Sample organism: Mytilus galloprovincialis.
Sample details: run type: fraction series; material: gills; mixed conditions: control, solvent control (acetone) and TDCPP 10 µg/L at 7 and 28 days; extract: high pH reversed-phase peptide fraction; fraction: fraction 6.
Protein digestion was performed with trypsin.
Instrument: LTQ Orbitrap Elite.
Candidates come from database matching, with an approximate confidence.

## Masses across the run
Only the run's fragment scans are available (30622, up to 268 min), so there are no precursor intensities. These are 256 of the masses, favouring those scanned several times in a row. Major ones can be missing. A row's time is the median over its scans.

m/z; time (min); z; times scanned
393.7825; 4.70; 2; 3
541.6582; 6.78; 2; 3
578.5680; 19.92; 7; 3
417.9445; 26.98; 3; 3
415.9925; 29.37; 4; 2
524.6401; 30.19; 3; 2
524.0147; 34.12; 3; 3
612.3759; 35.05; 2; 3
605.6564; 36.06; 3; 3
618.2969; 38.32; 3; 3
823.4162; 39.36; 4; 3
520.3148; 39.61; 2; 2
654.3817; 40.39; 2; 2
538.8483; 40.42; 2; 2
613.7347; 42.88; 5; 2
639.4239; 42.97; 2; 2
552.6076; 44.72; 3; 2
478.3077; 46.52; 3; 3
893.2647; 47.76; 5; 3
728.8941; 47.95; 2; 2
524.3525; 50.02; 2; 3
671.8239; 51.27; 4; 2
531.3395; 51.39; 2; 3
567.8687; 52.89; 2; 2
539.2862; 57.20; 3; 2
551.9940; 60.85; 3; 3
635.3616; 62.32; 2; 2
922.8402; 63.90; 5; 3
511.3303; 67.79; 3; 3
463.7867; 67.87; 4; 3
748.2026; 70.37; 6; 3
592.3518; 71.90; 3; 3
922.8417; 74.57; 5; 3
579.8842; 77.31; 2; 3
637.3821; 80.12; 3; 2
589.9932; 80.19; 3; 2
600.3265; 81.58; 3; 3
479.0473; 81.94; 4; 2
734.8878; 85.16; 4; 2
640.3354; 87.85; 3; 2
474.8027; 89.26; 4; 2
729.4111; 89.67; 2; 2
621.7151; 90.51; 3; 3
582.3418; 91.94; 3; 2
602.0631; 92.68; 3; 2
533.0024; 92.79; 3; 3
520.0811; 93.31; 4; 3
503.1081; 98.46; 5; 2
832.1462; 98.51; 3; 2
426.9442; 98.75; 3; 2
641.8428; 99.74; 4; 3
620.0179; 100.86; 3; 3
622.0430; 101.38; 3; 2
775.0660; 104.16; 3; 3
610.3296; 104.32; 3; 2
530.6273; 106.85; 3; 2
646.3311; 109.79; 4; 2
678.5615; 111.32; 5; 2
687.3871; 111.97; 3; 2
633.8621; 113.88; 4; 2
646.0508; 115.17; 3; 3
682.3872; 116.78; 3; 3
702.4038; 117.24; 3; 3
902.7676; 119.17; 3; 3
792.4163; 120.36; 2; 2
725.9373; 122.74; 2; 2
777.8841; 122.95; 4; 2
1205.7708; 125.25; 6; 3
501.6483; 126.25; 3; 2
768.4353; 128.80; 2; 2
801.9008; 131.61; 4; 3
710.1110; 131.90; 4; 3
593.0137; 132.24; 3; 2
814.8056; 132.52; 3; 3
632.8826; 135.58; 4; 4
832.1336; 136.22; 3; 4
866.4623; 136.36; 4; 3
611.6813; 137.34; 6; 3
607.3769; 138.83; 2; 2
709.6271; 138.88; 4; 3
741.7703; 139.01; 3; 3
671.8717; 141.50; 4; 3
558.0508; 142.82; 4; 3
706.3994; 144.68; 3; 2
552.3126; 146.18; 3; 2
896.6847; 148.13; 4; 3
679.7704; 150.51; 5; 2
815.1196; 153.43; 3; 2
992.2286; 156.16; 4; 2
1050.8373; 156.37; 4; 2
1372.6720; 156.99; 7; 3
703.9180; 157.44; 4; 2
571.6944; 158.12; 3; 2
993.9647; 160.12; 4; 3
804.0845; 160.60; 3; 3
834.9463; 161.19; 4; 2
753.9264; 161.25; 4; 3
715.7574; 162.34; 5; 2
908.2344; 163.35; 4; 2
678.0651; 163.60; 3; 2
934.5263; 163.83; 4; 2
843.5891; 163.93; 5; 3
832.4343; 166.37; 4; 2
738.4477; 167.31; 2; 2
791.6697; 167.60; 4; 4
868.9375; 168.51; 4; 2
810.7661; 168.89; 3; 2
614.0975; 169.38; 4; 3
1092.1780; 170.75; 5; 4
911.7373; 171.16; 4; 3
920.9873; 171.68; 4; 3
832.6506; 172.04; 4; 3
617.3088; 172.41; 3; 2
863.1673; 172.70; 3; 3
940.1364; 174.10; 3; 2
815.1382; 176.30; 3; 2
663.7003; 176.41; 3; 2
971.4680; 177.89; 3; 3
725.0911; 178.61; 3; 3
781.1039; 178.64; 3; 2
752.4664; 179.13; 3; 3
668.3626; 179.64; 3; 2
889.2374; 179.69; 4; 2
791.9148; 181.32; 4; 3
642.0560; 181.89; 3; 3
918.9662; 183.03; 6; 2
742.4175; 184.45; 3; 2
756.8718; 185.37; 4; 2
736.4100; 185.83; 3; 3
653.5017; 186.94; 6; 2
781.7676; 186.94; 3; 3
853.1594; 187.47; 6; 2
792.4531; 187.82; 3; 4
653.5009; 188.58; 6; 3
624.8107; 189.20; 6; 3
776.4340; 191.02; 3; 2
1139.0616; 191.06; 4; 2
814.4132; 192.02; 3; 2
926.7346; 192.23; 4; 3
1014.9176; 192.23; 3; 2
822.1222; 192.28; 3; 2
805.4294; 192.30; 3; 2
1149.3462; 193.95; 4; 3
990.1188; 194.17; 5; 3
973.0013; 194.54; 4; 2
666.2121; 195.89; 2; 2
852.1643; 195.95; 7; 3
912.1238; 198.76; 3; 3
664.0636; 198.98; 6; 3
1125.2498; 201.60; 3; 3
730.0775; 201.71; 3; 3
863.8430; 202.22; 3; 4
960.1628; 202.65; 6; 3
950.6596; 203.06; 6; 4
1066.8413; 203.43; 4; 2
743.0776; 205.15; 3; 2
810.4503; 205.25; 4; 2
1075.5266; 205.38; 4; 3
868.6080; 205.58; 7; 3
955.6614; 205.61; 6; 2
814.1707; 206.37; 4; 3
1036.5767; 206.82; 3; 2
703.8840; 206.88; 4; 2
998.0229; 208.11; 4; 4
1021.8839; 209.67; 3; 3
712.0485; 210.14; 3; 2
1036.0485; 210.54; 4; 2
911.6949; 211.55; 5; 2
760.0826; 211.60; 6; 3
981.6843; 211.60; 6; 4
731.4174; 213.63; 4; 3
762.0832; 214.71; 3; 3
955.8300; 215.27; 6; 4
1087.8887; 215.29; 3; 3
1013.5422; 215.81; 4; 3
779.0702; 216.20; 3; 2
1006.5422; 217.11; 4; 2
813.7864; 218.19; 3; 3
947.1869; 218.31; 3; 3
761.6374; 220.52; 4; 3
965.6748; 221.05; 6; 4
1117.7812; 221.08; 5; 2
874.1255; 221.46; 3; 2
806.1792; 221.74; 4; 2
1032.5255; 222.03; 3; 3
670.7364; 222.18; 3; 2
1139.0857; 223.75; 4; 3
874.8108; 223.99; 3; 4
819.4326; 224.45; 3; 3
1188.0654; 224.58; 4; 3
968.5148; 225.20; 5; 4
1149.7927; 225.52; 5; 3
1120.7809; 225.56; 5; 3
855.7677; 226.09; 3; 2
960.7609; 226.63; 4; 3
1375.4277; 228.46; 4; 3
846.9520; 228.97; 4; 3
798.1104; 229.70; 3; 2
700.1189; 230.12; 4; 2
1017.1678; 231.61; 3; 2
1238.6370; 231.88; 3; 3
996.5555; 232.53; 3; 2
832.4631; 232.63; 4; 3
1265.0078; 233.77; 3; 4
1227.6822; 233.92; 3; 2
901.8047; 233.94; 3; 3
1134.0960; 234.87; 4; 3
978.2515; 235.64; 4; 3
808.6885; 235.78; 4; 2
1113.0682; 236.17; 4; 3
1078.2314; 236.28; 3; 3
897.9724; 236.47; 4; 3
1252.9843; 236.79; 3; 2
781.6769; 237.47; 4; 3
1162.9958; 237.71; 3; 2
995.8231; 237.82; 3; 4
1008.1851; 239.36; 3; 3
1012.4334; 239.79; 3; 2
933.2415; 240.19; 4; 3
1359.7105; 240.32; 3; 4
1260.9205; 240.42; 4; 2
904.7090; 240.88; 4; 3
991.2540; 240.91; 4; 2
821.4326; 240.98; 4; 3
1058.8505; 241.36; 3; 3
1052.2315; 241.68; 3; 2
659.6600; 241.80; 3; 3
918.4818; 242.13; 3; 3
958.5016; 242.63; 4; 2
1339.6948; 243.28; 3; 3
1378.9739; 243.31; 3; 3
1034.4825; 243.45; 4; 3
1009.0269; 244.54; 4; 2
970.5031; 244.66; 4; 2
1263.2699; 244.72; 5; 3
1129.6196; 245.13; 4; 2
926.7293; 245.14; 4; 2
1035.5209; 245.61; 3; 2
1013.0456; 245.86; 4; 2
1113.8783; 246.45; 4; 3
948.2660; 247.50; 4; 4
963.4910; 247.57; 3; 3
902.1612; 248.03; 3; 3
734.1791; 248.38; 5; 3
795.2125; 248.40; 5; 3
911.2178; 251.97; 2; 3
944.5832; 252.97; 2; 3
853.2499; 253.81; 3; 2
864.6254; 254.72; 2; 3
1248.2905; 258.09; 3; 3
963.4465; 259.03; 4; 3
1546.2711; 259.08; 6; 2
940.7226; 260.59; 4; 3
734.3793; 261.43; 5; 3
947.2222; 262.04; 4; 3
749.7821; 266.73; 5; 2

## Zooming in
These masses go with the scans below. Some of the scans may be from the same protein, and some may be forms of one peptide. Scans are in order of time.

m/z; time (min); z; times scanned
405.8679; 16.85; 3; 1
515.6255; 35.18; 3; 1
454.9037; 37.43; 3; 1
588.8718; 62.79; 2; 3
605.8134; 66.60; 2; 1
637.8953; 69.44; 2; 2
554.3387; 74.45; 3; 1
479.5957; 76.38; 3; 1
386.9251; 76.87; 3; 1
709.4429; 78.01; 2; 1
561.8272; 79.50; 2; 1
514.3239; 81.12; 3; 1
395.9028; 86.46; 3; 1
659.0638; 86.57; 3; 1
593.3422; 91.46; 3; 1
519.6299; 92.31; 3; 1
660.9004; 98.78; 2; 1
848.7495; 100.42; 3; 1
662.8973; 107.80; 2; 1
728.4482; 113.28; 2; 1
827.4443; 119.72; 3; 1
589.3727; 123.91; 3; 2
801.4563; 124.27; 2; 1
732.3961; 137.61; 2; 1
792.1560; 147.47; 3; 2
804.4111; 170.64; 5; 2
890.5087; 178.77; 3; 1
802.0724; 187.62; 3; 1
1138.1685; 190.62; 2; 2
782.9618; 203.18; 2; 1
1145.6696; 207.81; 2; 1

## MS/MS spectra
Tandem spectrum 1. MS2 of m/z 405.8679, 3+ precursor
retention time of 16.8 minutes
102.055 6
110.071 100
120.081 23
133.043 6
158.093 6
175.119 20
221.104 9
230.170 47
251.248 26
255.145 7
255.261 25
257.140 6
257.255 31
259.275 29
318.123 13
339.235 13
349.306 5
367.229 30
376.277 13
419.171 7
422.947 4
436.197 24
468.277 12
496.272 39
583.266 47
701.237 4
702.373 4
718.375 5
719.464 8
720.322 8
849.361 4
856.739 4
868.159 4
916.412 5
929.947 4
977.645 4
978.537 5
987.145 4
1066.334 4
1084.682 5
Interpreted peaks: 175.119: y1 +R; 436.197: y3 +TC[+57.0215]; 583.266: y4 +F; 720.322: y5 +H; 849.361: y6 +E; 367.229: b1 +[+229.1629]-H; 496.272: b2 +E; 158.093: y1-NH3; 318.123: y2-NH3; 419.171: y3-NH3; 339.235: a1; 468.277: a2; 102.055: imm. E; 110.071: imm. H; 120.081: imm. F; 133.043: imm. C(cam); 230.170: whole tag
ID: [+229.1629]-HEHFTC[+57.0215]R
Estimated confidence: 99%
Source protein: Myosin I (MGAL_10B026150, A0A8B6BZN5)

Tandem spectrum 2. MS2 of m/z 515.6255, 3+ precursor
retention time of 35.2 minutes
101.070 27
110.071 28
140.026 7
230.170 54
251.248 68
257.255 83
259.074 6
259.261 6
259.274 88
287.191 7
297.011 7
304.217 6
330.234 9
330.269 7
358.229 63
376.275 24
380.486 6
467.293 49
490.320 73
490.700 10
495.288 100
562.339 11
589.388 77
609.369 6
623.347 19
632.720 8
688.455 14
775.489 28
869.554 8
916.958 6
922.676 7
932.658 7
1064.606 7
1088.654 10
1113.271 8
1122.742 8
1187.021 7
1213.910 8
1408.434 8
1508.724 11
Interpreted peaks: 376.275: y1 +K[+229.1629]; 490.320: y2 +N; 589.388: y3 +V; 688.455: y4 +V; 775.489: y5 +S; 287.191: b1 +[+229.1629]-G; 358.229: b2 +A; 495.288: b3 +H; 623.347: b4 +Q; 330.234: a2; 467.293: a3; 101.070: imm. Q; 110.071: imm. H; 230.170: whole tag
ID: [+229.1629]-GAHQM[+15.9949]SVVNK[+229.1629]
Estimated confidence: 99%
Source protein: Actin-interacting protein 1 (MGAL_10B076930, A0A8B6HDB4)

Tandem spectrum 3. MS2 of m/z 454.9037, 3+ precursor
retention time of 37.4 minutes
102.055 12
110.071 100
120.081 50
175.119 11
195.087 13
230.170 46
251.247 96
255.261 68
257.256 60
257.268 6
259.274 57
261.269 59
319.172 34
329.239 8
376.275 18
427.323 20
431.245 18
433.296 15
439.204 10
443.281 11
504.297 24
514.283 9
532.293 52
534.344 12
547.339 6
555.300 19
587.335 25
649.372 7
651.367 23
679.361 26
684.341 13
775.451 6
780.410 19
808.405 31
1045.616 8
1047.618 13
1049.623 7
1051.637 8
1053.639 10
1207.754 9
Interpreted peaks: 175.119: y1 +R; 319.172: y3 +GS; 555.300: y5 +VH; 684.341: y6 +E; 431.245: b3 +[+229.1629]-SGG; 532.293: b4 +T; 679.361: b5 +F; 808.405: b6 +E; 439.204: y4-NH3; 514.283: b4-H2O; 504.297: a4; 651.367: a5; 780.410: a6; 102.055: imm. E; 110.071: imm. H; 120.081: imm. F; 230.170: whole tag
ID: [+229.1629]-SGGTFEVHGSR
Estimated confidence: 99%
Source protein: G8 domain-containing protein (MGAL_10B015038, A0A8B6BGH7)

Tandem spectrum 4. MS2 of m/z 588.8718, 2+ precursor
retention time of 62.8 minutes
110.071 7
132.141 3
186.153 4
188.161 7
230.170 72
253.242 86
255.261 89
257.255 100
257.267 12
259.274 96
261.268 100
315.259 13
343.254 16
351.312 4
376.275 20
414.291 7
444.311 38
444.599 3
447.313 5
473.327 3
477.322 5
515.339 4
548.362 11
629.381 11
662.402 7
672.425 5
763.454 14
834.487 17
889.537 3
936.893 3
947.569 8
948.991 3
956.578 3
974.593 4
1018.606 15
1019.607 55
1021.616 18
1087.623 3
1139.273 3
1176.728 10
Interpreted peaks: 376.275: y1 +K[+229.1629]; 447.313: y2 +A; 548.362: y3 +T; 662.402: y4 +N; 763.454: y5 +T; 834.487: y6 +A; 343.254: b1 +[+229.1629]-L; 414.291: b2 +A; 515.339: b3 +T; 629.381: b4 +N; 315.259: a1; 1176.728: precursor; 230.170: whole tag
ID: [+229.1629]-LATNTAK[+229.1629]
Estimated confidence: 60%
Other contenders: [+229.1629]-ALTNTAK[+229.1629], probability 10%
The order of two neighbouring residues is in doubt.

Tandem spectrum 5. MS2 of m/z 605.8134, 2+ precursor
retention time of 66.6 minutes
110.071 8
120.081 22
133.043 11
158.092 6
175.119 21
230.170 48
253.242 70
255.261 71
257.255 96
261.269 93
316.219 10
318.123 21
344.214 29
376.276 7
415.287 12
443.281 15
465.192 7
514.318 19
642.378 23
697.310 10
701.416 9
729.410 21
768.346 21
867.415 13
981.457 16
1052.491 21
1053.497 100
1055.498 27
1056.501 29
Interpreted peaks: 175.119: y1 +R; 697.310: y6; 768.346: y7 +A; 867.415: y8 +V; 344.214: b1 +[+229.1629]-N; 443.281: b2 +V; 514.318: b3 +A; 642.378: b5 +AG; 729.410: b6 +S; 158.092: y1-NH3; 318.123: y2-NH3; 465.192: y3-NH3; 316.219: a1; 415.287: a2; 701.416: a6; 120.081: imm. F; 133.043: imm. C(cam); 230.170: whole tag
ID: [+229.1629]-NVAAGSFC[+57.0215]R
Estimated confidence: 99%
Source protein: G8 domain-containing protein (MGAL_10B015038, A0A8B6BGH7)

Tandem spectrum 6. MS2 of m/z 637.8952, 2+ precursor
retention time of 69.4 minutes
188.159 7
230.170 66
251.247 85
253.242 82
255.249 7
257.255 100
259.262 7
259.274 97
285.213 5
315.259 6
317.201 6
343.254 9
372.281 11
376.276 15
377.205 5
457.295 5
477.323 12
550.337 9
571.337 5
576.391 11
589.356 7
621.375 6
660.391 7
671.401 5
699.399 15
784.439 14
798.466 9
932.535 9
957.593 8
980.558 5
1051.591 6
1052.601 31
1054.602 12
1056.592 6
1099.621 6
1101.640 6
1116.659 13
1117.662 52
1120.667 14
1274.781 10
Interpreted peaks: 376.276: y1 +K[+229.1629]; 477.323: y2 +T; 576.391: y3 +V; 932.535: y6 +NNQ; 343.254: b1 +[+229.1629]-L; 457.295: b2 +N; 571.337: b3 +N; 699.399: b4 +Q; 798.466: b5 +V; 315.259: a1; 671.401: a4; 1274.781: precursor; 230.170: whole tag
ID: [+229.1629]-LNNQVTK[+229.1629]
Estimated confidence: 90%
Source protein: Signal recognition particle subunit SRP72 (MGAL_10B069153, A0A8B6EM39)

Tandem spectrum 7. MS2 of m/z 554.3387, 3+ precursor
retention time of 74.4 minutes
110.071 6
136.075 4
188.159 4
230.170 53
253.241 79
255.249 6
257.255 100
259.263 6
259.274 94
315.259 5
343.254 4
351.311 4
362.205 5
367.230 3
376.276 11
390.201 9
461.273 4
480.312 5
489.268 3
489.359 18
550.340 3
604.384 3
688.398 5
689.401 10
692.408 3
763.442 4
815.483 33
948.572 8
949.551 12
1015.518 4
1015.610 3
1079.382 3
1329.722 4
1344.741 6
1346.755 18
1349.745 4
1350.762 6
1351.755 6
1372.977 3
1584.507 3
Interpreted peaks: 376.276: y1 +K[+229.1629]; 489.359: y2 +L; 604.384: y3 +D; 815.483: y5 +PN; 390.201: b1 +[+229.1629]-C[+57.0215]; 489.268: b2 +V; 362.205: a1; 461.273: a2; 230.170: whole tag
ID: [+229.1629]-C[+57.0215]VK[+229.1629]PNDLK[+229.1629]
Estimated confidence: 99%
Source protein: Myosin I (MGAL_10B026150, A0A8B6BZN5)

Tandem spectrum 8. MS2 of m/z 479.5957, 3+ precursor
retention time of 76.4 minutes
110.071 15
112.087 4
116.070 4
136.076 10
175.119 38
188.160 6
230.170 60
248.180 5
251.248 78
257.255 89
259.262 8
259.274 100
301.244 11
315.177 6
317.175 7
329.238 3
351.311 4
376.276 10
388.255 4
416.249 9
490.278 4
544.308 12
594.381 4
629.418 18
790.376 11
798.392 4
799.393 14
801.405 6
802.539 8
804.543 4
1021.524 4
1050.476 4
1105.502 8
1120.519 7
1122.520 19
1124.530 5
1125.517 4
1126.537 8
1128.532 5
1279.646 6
Interpreted peaks: 175.119: y1 +R; 1021.524: y6; 416.249: b1 +[+229.1629]-W; 544.308: b2 +Q; 790.376: b4 +MD; 388.255: a1; 112.087: imm. R-NH3; 230.170: whole tag
ID: [+229.1629]-WQMDK[+229.1629]DR
Estimated confidence: 90%
Source protein: Enolase-phosphatase E1 (MGAL_10B007810, A0A8B6D901)

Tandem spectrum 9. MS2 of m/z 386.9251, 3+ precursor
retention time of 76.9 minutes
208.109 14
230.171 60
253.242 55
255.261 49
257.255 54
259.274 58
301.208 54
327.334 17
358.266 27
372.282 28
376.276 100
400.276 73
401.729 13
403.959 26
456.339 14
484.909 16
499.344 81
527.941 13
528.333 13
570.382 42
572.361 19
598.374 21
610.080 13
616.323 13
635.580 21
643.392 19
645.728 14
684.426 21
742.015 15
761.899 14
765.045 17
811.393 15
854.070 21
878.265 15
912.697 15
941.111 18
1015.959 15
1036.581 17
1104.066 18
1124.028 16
Interpreted peaks: 376.276: y1 +K[+229.1629]; 301.208: b1 +[+229.1629]-A; 400.276: b2 +V; 499.344: b3 +V; 570.382: b4 +A; 684.426: b5 +N; 358.266: y1-H2O; 572.361: y3-NH3; 643.392: y4-NH3; 372.282: a2; 230.171: whole tag
ID: [+229.1629]-AVVANVK[+229.1629]
Estimated confidence: 98%
Source protein: Enolase-phosphatase E1 (MGAL_10B007810, A0A8B6D901)

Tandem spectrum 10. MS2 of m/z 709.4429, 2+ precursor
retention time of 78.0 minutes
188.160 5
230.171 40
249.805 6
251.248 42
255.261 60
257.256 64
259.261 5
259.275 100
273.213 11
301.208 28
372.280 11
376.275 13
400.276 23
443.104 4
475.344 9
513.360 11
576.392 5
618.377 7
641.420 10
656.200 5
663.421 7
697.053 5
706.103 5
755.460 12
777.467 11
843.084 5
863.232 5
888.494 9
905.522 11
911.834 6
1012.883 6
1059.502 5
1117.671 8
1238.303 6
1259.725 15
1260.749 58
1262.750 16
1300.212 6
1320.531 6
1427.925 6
Interpreted peaks: 376.275: y1 +K[+229.1629]; 475.344: y2 +V; 576.392: y3 +T; 663.421: y4 +S; 777.467: y5 +N; 905.522: y6 +Q; 1117.671: y8 +VI; 301.208: b1 +[+229.1629]-A; 400.276: b2 +V; 513.360: b3 +I; 641.420: b4 +Q; 755.460: b5 +N; 888.494: y6-NH3; 273.213: a1; 372.280: a2; 230.171: whole tag
ID: [+229.1629]-AVIQNSTVK[+229.1629]
Estimated confidence: 99%
Source protein: A-kinase anchor protein 2 C-terminal domain-containing protein (MGAL_10B064131, A0A8B6H5M6)

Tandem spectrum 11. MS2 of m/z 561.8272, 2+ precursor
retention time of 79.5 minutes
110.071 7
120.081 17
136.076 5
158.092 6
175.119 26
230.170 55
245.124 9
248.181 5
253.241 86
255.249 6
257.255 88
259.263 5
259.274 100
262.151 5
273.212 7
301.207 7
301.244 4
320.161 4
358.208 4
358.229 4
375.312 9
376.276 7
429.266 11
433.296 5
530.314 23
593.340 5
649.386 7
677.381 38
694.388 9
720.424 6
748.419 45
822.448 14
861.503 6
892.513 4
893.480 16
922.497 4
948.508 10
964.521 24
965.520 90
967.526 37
Interpreted peaks: 175.119: y1 +R; 262.151: y2 +S; 593.340: y5 +FAI; 694.388: y6 +T; 822.448: y7 +Q; 301.207: b1 +[+229.1629]-A; 429.266: b2 +Q; 530.314: b3 +T; 677.381: b4 +F; 748.419: b5 +A; 861.503: b6 +I; 158.092: y1-NH3; 245.124: y2-NH3; 358.208: y3-NH3; 273.212: a1; 649.386: a4; 720.424: a5; 320.161: int. TFA; 120.081: imm. F; 230.170: whole tag
ID: [+229.1629]-AQTFAISR
Estimated confidence: 99%
Source protein: Uncharacterized protein (MGAL_10B084217, A0A8B6D4R3)

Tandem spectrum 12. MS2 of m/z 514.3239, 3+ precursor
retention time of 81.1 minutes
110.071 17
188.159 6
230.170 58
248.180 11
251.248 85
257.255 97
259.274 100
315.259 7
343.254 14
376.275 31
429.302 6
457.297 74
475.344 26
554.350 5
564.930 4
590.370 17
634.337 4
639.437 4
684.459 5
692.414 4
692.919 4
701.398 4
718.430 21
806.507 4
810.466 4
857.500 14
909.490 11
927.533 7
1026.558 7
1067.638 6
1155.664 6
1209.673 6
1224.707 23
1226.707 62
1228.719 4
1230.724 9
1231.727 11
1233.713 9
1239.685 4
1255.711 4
Interpreted peaks: 376.275: y1 +K[+229.1629]; 475.344: y2 +V; 590.370: y3 +D; 718.430: y4 +Q; 343.254: b1 +[+229.1629]-L; 457.297: b2 +N; 554.350: b3 +P; 701.398: y4-NH3; 857.500: y5-NH3; 1067.638: y7-NH3; 806.507: b5-NH3; 315.259: a1; 429.302: a2; 230.170: whole tag
ID: [+229.1629]-LNPIRQDVK[+229.1629]
Estimated confidence: 99%
Source protein: Inorganic pyrophosphatase (MGAL_10B029702, A0A8B6HD25)

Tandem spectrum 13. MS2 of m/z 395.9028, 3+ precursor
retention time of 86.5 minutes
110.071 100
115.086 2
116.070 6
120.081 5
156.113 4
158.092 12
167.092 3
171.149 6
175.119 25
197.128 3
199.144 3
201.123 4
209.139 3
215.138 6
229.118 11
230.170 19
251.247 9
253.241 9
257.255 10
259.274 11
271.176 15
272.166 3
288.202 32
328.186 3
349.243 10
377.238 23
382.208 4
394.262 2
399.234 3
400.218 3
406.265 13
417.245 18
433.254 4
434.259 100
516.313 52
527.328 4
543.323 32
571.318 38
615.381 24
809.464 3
Interpreted peaks: 175.119: y1 +R; 288.202: y2 +L; 417.245: y3 +E; 516.313: y4 +V; 615.381: y5 +V; 809.464: y7 +GH; 377.238: b1 +[+229.1629]-F; 434.259: b2 +G; 571.318: b3 +H; 158.092: y1-NH3; 271.176: y2-NH3; 399.234: y3-H2O; 400.218: y3-NH3; 349.243: a1; 406.265: a2; 543.323: a3; 171.149: int. VV-CO; 199.144: int. VV; 201.123: int. VE-CO; 229.118: int. VE; 328.186: int. VVE; 110.071: imm. H; 120.081: imm. F; 230.170: whole tag
ID: [+229.1629]-FGHVVELR
Estimated confidence: 99%
Source protein: Uncharacterized protein (MGAL_10B020945, A0A8B6FME8)

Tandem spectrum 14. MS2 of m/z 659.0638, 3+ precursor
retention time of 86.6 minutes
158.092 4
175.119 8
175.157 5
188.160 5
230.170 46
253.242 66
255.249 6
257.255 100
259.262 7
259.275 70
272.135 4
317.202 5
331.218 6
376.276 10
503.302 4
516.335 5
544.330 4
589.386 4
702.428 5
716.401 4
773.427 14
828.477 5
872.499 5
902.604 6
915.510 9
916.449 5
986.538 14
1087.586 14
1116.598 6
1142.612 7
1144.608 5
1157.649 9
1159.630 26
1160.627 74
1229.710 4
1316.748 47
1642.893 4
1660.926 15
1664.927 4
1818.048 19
Interpreted peaks: 376.276: y1 +K[+229.1629]; 589.386: y3 +NV; 317.202: b1 +[+229.1629]-S; 503.302: b3 +VS; 916.449: b7; 230.170: whole tag
ID: [+229.1629]-SVSSPNDK[+229.1629]LNVK[+229.1629]
Estimated confidence: 90%
Source protein: Uncharacterized protein (MGAL_10B092375B, A0A8B6HCQ7)
Apparently also in the isolation window: [+229.1629]-TNVGGIGSIGGR/2 at m/z 658.88, with 175.119: y1; 544.330: b3; 716.401: y8; 773.427: y9; 828.477: b7; 872.499: y10; 915.510: b8; 986.538: y11

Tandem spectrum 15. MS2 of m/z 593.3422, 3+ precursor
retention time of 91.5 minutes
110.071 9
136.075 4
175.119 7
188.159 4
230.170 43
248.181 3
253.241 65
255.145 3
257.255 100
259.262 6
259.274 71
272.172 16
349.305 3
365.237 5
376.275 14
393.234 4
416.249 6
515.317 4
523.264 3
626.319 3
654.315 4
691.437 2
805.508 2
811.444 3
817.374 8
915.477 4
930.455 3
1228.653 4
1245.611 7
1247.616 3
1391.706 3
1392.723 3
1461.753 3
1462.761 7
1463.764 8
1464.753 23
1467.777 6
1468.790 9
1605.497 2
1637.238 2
Interpreted peaks: 376.275: y1 +K[+229.1629]; 393.234: b1 +[+229.1629]-Y; 654.315: b3 +C[+57.0215]T; 817.374: b4 +Y; 930.455: b5 +I; 365.237: a1; 626.319: a3; 136.075: imm. Y; 230.170: whole tag
ID: [+229.1629]-YC[+57.0215]TYIK[+229.1629]DK[+229.1629]
Estimated confidence: 90%
Source protein: Uncharacterized protein (MGAL_10B007446, A0A8B6CXF7)

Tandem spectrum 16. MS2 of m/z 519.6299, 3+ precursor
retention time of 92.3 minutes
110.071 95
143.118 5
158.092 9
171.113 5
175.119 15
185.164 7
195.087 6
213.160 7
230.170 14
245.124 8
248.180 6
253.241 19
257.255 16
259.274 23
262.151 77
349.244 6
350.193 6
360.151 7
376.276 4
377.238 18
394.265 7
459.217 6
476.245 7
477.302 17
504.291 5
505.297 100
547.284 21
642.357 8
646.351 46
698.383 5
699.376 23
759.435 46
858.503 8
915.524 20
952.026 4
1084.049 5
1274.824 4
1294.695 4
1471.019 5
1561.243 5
Interpreted peaks: 175.119: y1 +R; 262.151: y2 +S; 476.245: y4 +VD; 547.284: y5 +A; 646.351: y6 +V; 759.435: y7 +I; 858.503: y8 +V; 915.524: y9 +G; 377.238: b1 +[+229.1629]-F; 505.297: b2 +Q; 642.357: b3 +H; 699.376: b4 +G; 350.193: b4++; 158.092: y1-NH3; 245.124: y2-NH3; 360.151: y3-NH3; 459.217: y4-NH3; 349.244: a1; 477.302: a2; 143.118: int. VA-CO; 171.113: int. VA; 185.164: int. VI-CO; 195.087: int. HG; 213.160: int. VI; 110.071: imm. H; 230.170: whole tag
ID: [+229.1629]-FQHGVIVAVDSR
Estimated confidence: 99%
Source protein: Proteasome subunit beta (MGAL_10B088456, A0A8B6FB32)

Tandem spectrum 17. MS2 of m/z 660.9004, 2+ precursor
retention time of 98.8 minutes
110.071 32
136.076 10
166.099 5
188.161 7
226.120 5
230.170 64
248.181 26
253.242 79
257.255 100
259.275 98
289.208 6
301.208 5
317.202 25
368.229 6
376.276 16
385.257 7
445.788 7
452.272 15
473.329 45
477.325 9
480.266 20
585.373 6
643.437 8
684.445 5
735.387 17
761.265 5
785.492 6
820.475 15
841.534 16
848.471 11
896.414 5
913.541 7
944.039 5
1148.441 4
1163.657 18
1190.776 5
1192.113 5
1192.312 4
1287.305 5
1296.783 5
Interpreted peaks: 376.276: y1 +K[+229.1629]; 473.329: y2 +P; 643.437: y4 +GL; 841.534: y6 +PT; 317.202: b1 +[+229.1629]-S; 480.266: b2 +Y; 735.387: b5 +PTG; 848.471: b6 +L; 289.208: a1; 452.272: a2; 820.475: a6; 136.076: imm. Y; 230.170: whole tag
ID: [+229.1629]-SYPTGLPK[+229.1629]
Estimated confidence: 99%
Source protein: Polypeptide N-acetylgalactosaminyltransferase (MGAL_10B040723, A0A8B6DIB2)

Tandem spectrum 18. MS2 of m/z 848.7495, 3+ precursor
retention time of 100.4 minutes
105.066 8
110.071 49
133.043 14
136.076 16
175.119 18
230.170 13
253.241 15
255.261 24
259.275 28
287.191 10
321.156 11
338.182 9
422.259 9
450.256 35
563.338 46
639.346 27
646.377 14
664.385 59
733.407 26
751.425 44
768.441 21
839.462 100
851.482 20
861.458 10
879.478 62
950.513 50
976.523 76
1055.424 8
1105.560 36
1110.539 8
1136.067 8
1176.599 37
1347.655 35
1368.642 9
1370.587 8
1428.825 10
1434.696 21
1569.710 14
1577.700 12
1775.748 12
Interpreted peaks: 175.119: y1 +R; 338.182: y2 +Y; 639.346: y5 +TTV; 839.462: y7 +SL; 976.523: y8 +H; 1105.560: y9 +E; 1176.599: y10 +A; 1347.655: y12 +GN; 1434.696: y13 +S; 287.191: b1 +[+229.1629]-G; 450.256: b2 +Y; 563.338: b3 +I; 664.385: b4 +T; 751.425: b5 +S; 879.478: b6 +Q; 950.513: b7 +A; 1110.539: b8 +C[+57.0215]; 1368.642: b11 +SGN; 321.156: y2-NH3; 1577.700: y14-NH3; 646.377: b4-H2O; 733.407: b5-H2O; 861.458: b6-H2O; 422.259: a2; 851.482: a6; 110.071: imm. H; 133.043: imm. C(cam); 136.076: imm. Y; 230.170: whole tag
ID: [+229.1629]-GYITSQAC[+57.0215]SGNAEHSLTTVYR
Estimated confidence: 99%
Source protein: TLDc domain-containing protein (MGAL_10B008605, A0A8B6CYY9)

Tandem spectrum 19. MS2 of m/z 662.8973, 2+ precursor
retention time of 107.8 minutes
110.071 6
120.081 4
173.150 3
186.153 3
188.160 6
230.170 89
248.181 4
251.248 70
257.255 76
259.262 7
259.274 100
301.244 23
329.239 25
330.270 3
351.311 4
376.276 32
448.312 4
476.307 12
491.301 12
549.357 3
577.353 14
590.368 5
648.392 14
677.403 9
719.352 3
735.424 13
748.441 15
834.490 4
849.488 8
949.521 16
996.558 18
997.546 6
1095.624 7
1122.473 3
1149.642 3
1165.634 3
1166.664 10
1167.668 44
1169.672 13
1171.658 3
Interpreted peaks: 376.276: y1 +K[+229.1629]; 491.301: y2 +D; 590.368: y3 +V; 677.403: y4 +S; 748.441: y5 +A; 849.488: y6 +T; 996.558: y7 +F; 329.239: b1 +[+229.1629]-V; 476.307: b2 +F; 577.353: b3 +T; 648.392: b4 +A; 735.424: b5 +S; 834.490: b6 +V; 949.521: b7 +D; 301.244: a1; 448.312: a2; 549.357: a3; 120.081: imm. F; 230.170: whole tag
ID: [+229.1629]-VFTASVDK[+229.1629]
Estimated confidence: 99%
Source protein: mRNA export factor (MGAL_10B068735, A0A8B6E2J0)

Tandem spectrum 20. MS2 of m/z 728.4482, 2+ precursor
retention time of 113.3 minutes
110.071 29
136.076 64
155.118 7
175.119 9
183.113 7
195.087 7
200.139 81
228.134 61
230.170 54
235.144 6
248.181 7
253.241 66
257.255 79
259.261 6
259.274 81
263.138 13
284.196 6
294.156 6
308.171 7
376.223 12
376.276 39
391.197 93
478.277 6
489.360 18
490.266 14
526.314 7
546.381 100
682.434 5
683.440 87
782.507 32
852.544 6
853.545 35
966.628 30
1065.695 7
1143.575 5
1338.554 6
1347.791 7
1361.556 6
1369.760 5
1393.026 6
Interpreted peaks: 376.276: y1 +K[+229.1629]; 489.360: y2 +I; 546.381: y3 +G; 683.440: y4 +H; 782.507: y5 +V; 853.545: y6 +A; 966.628: y7 +I; 1065.695: y8 +V; 228.134: b2 +NL; 391.197: b3 +Y; 490.266: b4 +V; 200.139: a2; 195.087: int. HG; 235.144: int. YV-CO; 263.138: int. YV; 284.196: int. VIA; 294.156: int. VHG; 308.171: int. AVH; 376.223: int. LYV; 110.071: imm. H; 136.076: imm. Y; 230.170: whole tag
ID: NLYVIAVHGIK[+229.1629]
Estimated confidence: 99%
Source protein: Large ribosomal subunit protein uL14 (AM593_04477, A0A3R5Q2L8)

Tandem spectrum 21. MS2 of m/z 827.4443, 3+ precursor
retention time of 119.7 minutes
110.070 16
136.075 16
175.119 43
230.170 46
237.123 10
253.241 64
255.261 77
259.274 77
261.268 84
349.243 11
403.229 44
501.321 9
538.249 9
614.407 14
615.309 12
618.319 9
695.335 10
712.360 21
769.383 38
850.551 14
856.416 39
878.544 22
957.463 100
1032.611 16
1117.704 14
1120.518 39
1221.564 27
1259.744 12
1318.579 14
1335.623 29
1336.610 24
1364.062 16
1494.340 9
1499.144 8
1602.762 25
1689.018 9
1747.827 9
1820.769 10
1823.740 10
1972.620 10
Interpreted peaks: 175.119: y1 +R; 403.229: y3 +LD; 615.309: y5 +PD; 712.360: y6 +P; 769.383: y7 +G; 856.416: y8 +S; 957.463: y9 +T; 1120.518: y10 +Y; 1221.564: y11 +T; 1335.623: y12 +N; 1602.762: y15 +PGI; 878.544: b4; 1032.611: b6 +PG; 1259.744: b8 +IN; 695.335: y6-NH3; 1318.579: y12-NH3; 349.243: a1; 850.551: a4; 538.249: int. PPDLD; 136.075: imm. Y; 230.170: whole tag
ID: [+229.1629]-FK[+229.1629]GSPGINTYTSGPPDLDR
Estimated confidence: 99%
Source protein: Transportin-3 (MGAL_10B075461, A0A8B6E227)

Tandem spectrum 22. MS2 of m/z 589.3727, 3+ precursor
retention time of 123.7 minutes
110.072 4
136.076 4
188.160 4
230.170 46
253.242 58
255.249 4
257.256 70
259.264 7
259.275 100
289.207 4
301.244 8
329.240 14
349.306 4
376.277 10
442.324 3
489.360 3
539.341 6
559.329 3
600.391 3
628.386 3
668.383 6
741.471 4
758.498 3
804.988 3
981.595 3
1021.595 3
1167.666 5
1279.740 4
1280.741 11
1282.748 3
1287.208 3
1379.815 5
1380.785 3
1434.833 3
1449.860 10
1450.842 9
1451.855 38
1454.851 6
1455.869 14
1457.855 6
Interpreted peaks: 376.277: y1 +K[+229.1629]; 539.341: y2 +Y; 668.383: y3 +E; 329.240: b1 +[+229.1629]-V; 442.324: b2 +L; 628.386: b4 +GE; 741.471: b5 +L; 301.244: a1; 600.391: a4; 136.076: imm. Y; 230.170: whole tag
ID: [+229.1629]-VLGELK[+229.1629]EYK[+229.1629]
Estimated confidence: 90%
Source protein: 60S ribosomal protein L18a (MGAL_10B061238, A0A8B6F3Z0)

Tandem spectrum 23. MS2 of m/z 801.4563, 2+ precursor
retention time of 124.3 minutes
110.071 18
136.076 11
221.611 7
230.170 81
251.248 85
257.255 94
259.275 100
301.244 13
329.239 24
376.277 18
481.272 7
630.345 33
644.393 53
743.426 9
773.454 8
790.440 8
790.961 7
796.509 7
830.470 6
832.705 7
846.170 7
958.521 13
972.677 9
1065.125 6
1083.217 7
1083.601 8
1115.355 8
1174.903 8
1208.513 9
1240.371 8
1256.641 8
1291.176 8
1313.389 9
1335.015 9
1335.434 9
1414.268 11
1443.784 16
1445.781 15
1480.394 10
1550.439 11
Interpreted peaks: 376.277: y1 +K[+229.1629]; 644.393: y4 +PGN; 329.239: b1 +[+229.1629]-V; 630.345: b3 +WD; 743.426: b4 +I; 830.470: b5 +S; 958.521: b6 +Q; 1256.641: y9-NH3; 301.244: a1; 230.170: whole tag
ID: [+229.1629]-VWDISQPGNK[+229.1629]
Estimated confidence: 99%
Source protein: Groucho/TLE N-terminal Q-rich domain-containing protein (MGAL_10B093503, A0A8B6DXJ8)

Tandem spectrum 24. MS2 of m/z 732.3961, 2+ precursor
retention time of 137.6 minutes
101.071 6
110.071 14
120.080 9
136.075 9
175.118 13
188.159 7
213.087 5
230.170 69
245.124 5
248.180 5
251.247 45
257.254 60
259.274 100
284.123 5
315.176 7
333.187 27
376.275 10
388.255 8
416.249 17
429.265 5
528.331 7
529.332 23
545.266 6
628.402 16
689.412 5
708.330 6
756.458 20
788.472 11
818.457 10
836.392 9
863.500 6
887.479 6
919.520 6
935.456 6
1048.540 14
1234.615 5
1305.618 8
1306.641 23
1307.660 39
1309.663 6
Interpreted peaks: 175.118: y1 +R; 333.187: y3 +AS; 545.266: y5 +PD; 708.330: y6 +Y; 836.392: y7 +Q; 935.456: y8 +V; 1048.540: y9 +L; 416.249: b1 +[+229.1629]-W; 529.332: b2 +L; 628.402: b3 +V; 756.458: b4 +Q; 919.520: b5 +Y; 245.124: y2-NH3; 315.176: y3-H2O; 388.255: a1; 284.123: int. PDA; 101.071: imm. Q; 136.075: imm. Y; 230.170: whole tag
ID: [+229.1629]-WLVQYPDASR
Estimated confidence: 99%
Source protein: Uroporphyrinogen decarboxylase (MGAL_10B079803, A0A8B6GKB3)

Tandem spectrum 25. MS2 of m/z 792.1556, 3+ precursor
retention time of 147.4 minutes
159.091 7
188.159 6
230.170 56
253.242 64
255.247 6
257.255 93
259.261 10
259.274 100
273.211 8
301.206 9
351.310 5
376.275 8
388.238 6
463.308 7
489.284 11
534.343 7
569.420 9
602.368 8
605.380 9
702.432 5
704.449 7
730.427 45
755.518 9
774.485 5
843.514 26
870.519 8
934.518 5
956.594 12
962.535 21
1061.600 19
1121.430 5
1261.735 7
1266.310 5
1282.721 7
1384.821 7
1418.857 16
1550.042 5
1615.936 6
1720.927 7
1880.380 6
Interpreted peaks: 376.275: y1 +K[+229.1629]; 463.308: y2 +S; 534.343: y3 +A; 605.380: y4 +A; 704.449: y5 +V; 962.535: y7 +EE; 1061.600: y8 +V; 1418.857: y9 +K[+229.1629]; 301.206: b1 +[+229.1629]-A; 388.238: b2 +S; 489.284: b3 +T; 602.368: b4 +I; 730.427: b5 +Q; 843.514: b6 +I; 956.594: b7 +I; 273.211: a1; 702.432: a5; 230.170: whole tag
ID: [+229.1629]-ASTIQIIK[+229.1629]VEEVAASK[+229.1629]
Estimated confidence: 99%
Source protein: 60S ribosomal protein L18a (MGAL_10B061238, A0A8B6F3Z0)

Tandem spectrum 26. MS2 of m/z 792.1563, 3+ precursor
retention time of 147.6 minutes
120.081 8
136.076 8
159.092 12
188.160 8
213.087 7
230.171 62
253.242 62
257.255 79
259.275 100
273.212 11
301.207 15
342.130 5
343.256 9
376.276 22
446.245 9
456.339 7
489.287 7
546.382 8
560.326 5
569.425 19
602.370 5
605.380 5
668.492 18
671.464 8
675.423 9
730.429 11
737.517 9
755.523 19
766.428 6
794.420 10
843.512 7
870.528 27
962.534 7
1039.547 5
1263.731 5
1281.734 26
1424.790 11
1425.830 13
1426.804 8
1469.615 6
The same precursor as scan 25 and at about the same time. Shared peaks include scan 25's b1, b3, b4, b5, b6, y1, y4 and y7.
Interpreted peaks: 376.276: y1 +K[+229.1629]; 605.380: y4 +AAS; 962.534: y7 +EEV; 301.207: b1 +[+229.1629]-A; 489.287: b3 +ST; 602.370: b4 +I; 730.429: b5 +Q; 843.512: b6 +I; 273.212: a1; 230.171: whole tag
ID: [+229.1629]-ASTIQIIK[+229.1629]VEEVAASK[+229.1629]
Estimated confidence: 90%
Source protein: 60S ribosomal protein L18a (MGAL_10B061238, A0A8B6F3Z0)

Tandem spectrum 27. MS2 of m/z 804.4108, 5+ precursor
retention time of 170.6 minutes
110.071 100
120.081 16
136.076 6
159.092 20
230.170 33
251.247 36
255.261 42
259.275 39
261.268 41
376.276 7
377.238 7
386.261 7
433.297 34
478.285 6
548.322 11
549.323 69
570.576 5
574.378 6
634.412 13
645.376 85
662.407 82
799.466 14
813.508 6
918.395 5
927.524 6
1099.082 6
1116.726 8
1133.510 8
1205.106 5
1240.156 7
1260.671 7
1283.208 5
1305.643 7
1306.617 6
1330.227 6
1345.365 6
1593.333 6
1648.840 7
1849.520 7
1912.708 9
Interpreted peaks: 376.276: y1 +K[+229.1629]; 433.297: y2 +G; 548.322: y3 +N[+0.9840]; 645.376: y4 +P; 377.238: b1 +[+229.1629]-F; 478.285: b2 +T; 549.323: b3 +A; 662.407: b4 +I; 799.466: b5 +H; 927.524: b6 +Q; 634.412: a4; 110.071: imm. H; 120.081: imm. F; 159.092: imm. W; 230.170: whole tag
ID: [+229.1629]-FTAIHQFDDNTAHSNGGAGGFWDNILK[+229.1629]PN[+0.9840]GK[+229.1629]
Estimated confidence: 90%
Source protein: G8 domain-containing protein (MGAL_10B015038, A0A8B6BGH7)

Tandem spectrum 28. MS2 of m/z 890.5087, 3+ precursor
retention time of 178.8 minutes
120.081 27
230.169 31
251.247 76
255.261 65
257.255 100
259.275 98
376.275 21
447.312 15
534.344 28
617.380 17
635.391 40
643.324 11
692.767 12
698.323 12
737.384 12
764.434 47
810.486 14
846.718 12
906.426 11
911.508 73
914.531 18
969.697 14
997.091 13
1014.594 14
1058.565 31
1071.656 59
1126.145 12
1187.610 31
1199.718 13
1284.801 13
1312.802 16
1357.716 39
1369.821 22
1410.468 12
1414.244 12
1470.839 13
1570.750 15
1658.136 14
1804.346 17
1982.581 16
Interpreted peaks: 376.275: y1 +K[+229.1629]; 447.312: y2 +A; 534.344: y3 +S; 635.391: y4 +T; 764.434: y5 +E; 911.508: y6 +F; 1058.565: y7 +F; 1187.610: y8 +E; 1357.716: y10 +GL; 1071.656: b6; 1199.718: b7 +Q; 1312.802: b8 +L; 1369.821: b9 +G; 617.380: y4-H2O; 1284.801: a8; 120.081: imm. F; 230.169: whole tag
ID: [+229.1629]-GK[+229.1629]QLADQLGLEFFETSAK[+229.1629]
Estimated confidence: 99%
Source protein: Ras-related protein Rab-3C (MGAL_10B039024, A0A8B6FZN1)

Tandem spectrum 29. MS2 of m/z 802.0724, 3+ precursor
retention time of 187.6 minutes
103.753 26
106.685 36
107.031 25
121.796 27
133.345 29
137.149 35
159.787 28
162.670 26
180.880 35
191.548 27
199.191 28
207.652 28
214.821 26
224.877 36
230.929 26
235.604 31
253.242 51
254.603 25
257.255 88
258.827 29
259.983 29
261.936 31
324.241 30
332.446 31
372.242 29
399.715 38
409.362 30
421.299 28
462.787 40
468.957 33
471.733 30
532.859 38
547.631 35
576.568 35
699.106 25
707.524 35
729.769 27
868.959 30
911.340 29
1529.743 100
Interpreted peaks: -
ID: no peptide assigned

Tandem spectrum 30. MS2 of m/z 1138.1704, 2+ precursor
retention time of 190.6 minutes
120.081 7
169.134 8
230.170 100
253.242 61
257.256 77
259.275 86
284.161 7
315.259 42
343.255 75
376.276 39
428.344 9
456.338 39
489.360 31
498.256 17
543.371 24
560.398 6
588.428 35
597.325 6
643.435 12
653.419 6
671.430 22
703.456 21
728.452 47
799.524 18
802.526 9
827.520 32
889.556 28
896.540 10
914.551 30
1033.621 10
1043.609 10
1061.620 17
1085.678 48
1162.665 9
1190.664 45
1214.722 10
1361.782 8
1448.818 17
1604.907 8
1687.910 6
Interpreted peaks: 376.276: y1 +K[+229.1629]; 489.360: y2 +L; 588.428: y3 +V; 703.456: y4 +D; 802.526: y5 +V; 889.556: y6 +S; 1085.678: y8 +PV; 1214.722: y9 +E; 1361.782: y10 +F; 1448.818: y11 +S; 1604.907: y13 +GV; 343.255: b1 +[+229.1629]-I; 456.338: b2 +I; 543.371: b3 +S; 671.430: b4 +Q; 728.452: b5 +G; 827.520: b6 +V; 914.551: b7 +S; 1061.620: b8 +F; 1190.664: b9 +E; 1687.910: b14; 653.419: b4-H2O; 896.540: b7-H2O; 1043.609: b8-H2O; 315.259: a1; 428.344: a2; 643.435: a4; 799.524: a6; 1033.621: a8; 1162.665: a9; 284.161: int. PVS; 498.256: int. PVSVD; 597.325: int. PVSVDV; 120.081: imm. F; 230.170: whole tag
ID: [+229.1629]-IISQGVSFEPVSVDVLK[+229.1629]
Estimated confidence: 99%
Source protein: Actin-interacting protein 1 (MGAL_10B076930, A0A8B6HDB4)

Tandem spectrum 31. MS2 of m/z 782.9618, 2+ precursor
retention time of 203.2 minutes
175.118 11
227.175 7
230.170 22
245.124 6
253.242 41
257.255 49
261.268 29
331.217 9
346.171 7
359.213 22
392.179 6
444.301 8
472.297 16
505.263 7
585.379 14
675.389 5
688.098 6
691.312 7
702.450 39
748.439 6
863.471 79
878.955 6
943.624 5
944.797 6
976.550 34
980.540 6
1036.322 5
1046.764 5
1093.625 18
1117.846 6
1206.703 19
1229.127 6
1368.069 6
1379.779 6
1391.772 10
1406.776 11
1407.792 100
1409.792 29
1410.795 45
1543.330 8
Interpreted peaks: 175.118: y1 +R; 702.450: y6; 980.540: y8 +YD; 1093.625: y9 +L; 1206.703: y10 +I; 359.213: b1 +[+229.1629]-E; 472.297: b2 +I; 585.379: b3 +L; 748.439: b4 +Y; 863.471: b5 +D; 976.550: b6 +L; 245.124: y2-NH3; 346.171: y3-NH3; 331.217: a1; 444.301: a2; 227.175: int. IL; 392.179: int. LYD; 505.263: int. ILYD; 230.170: whole tag
ID: [+229.1629]-EILYDLLLTSR
Estimated confidence: 99%
Source protein: Uncharacterized protein (MGAL_10B007446, A0A8B6CXF7)

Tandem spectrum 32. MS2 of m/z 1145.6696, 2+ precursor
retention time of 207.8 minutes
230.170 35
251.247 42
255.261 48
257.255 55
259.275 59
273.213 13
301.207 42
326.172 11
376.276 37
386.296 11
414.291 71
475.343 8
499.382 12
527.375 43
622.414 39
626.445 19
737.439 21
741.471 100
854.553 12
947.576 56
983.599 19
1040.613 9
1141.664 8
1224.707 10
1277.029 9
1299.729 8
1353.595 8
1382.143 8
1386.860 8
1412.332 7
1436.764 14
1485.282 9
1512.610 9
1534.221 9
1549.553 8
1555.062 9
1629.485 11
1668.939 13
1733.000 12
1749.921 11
Interpreted peaks: 376.276: y1 +K[+229.1629]; 475.343: y2 +V; 622.414: y3 +F; 737.439: y4 +D; 947.576: y6 +PI; 301.207: b1 +[+229.1629]-A; 414.291: b2 +L; 527.375: b3 +I; 626.445: b4 +V; 741.471: b5 +D; 854.553: b6 +I; 983.599: b7 +E; 1040.613: b8 +G; 1141.664: b9 +T; 1224.707: b10-H2O; 273.213: a1; 386.296: a2; 499.382: a3; 326.172: int. PID; 230.170: whole tag
ID: [+229.1629]-ALIVDIEGTTTPIDFVK[+229.1629]
Estimated confidence: 99%
Source protein: Enolase-phosphatase E1 (MGAL_10B007810, A0A8B6D901)

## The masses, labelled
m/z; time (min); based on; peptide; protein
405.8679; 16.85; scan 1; [+229.1629]-HEHFTC[+57.0215]R; Myosin I (A0A8B6BZN5)
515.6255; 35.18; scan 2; [+229.1629]-GAHQM[+15.9949]SVVNK[+229.1629]; Actin-interacting protein 1 (A0A8B6HDB4)
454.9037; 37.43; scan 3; [+229.1629]-SGGTFEVHGSR; G8 domain-containing protein (A0A8B6BGH7)
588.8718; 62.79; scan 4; [+229.1629]-LATNTAK[+229.1629] (uncertain); -
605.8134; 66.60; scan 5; [+229.1629]-NVAAGSFC[+57.0215]R; G8 domain-containing protein (A0A8B6BGH7)
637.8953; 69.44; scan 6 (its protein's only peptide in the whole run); [+229.1629]-LNNQVTK[+229.1629]; Signal recognition particle subunit SRP72 (A0A8B6EM39) (rests on one peptide)
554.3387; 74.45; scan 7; [+229.1629]-C[+57.0215]VK[+229.1629]PNDLK[+229.1629]; Myosin I (A0A8B6BZN5)
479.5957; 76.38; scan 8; [+229.1629]-WQMDK[+229.1629]DR; Enolase-phosphatase E1 (A0A8B6D901)
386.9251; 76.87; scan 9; [+229.1629]-AVVANVK[+229.1629]; Enolase-phosphatase E1 (A0A8B6D901)
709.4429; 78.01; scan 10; [+229.1629]-AVIQNSTVK[+229.1629]; A-kinase anchor protein 2 C-terminal domain-containing protein (A0A8B6H5M6)
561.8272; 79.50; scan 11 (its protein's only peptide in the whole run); [+229.1629]-AQTFAISR; Uncharacterized protein (A0A8B6D4R3) (rests on one peptide)
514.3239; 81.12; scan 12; [+229.1629]-LNPIRQDVK[+229.1629]; Inorganic pyrophosphatase (A0A8B6HD25)
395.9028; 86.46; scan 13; [+229.1629]-FGHVVELR; Uncharacterized protein (A0A8B6FME8)
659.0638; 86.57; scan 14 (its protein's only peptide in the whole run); [+229.1629]-SVSSPNDK[+229.1629]LNVK[+229.1629]; Uncharacterized protein (A0A8B6HCQ7) (rests on one peptide)
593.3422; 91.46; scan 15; [+229.1629]-YC[+57.0215]TYIK[+229.1629]DK[+229.1629]; Uncharacterized protein (A0A8B6CXF7)
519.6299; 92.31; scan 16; [+229.1629]-FQHGVIVAVDSR; Proteasome subunit beta (A0A8B6FB32)
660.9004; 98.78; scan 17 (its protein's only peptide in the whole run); [+229.1629]-SYPTGLPK[+229.1629]; Polypeptide N-acetylgalactosaminyltransferase (A0A8B6DIB2) (rests on one peptide)
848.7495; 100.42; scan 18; [+229.1629]-GYITSQAC[+57.0215]SGNAEHSLTTVYR; TLDc domain-containing protein (A0A8B6CYY9)
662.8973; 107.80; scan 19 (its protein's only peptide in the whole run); [+229.1629]-VFTASVDK[+229.1629]; mRNA export factor (A0A8B6E2J0) (rests on one peptide)
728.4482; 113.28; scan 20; NLYVIAVHGIK[+229.1629]; Large ribosomal subunit protein uL14 (A0A3R5Q2L8)
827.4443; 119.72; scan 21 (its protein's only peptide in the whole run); [+229.1629]-FK[+229.1629]GSPGINTYTSGPPDLDR; Transportin-3 (A0A8B6E227) (rests on one peptide)
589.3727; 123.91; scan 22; [+229.1629]-VLGELK[+229.1629]EYK[+229.1629]; 60S ribosomal protein L18a (A0A8B6F3Z0)
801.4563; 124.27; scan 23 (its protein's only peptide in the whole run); [+229.1629]-VWDISQPGNK[+229.1629]; Groucho/TLE N-terminal Q-rich domain-containing protein (A0A8B6DXJ8) (rests on one peptide)
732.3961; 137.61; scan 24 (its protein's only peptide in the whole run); [+229.1629]-WLVQYPDASR; Uroporphyrinogen decarboxylase (A0A8B6GKB3) (rests on one peptide)
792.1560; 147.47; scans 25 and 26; [+229.1629]-ASTIQIIK[+229.1629]VEEVAASK[+229.1629]; 60S ribosomal protein L18a (A0A8B6F3Z0)
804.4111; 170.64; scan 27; [+229.1629]-FTAIHQFDDNTAHSNGGAGGFWDNILK[+229.1629]PN[+0.9840]GK[+229.1629]; G8 domain-containing protein (A0A8B6BGH7)
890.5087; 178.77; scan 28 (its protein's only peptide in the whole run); [+229.1629]-GK[+229.1629]QLADQLGLEFFETSAK[+229.1629]; Ras-related protein Rab-3C (A0A8B6FZN1) (rests on one peptide)
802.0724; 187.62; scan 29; unknown; -
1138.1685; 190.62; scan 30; [+229.1629]-IISQGVSFEPVSVDVLK[+229.1629]; Actin-interacting protein 1 (A0A8B6HDB4)
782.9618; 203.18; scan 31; [+229.1629]-EILYDLLLTSR; Uncharacterized protein (A0A8B6CXF7)
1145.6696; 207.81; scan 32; [+229.1629]-ALIVDIEGTTTPIDFVK[+229.1629]; Enolase-phosphatase E1 (A0A8B6D901)

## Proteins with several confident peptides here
- Scans 1 and 7: 2 peptides of Myosin I (MGAL_10B026150, A0A8B6BZN5). These scans cover residues 1199-1205 and 1306-1313 of its 1727 residues.
- Scans 2 and 30: 2 peptides of Actin-interacting protein 1 (MGAL_10B076930, A0A8B6HDB4). These scans cover residues 434-450 and 566-575 of its 599 residues.
- Scans 3, 5 and 27: 3 peptides of G8 domain-containing protein (MGAL_10B015038, A0A8B6BGH7). These scans cover residues 123-133, 550-558 and 587-617 of its 1107 residues.
- Scans 8, 9 and 32: 3 peptides of Enolase-phosphatase E1 (MGAL_10B007810, A0A8B6D901). These scans cover residues 20-36 and 98-111 of its 311 residues.
- Scans 15 and 31: 2 peptides of Uncharacterized protein (MGAL_10B007446, A0A8B6CXF7). These scans cover residues 120-130 and 277-284 of its 328 residues.
- Scans 22, 25 and 26: 2 peptides of 60S ribosomal protein L18a (MGAL_10B061238, A0A8B6F3Z0). These scans cover residues 3-11 and 121-136 of its 176 residues.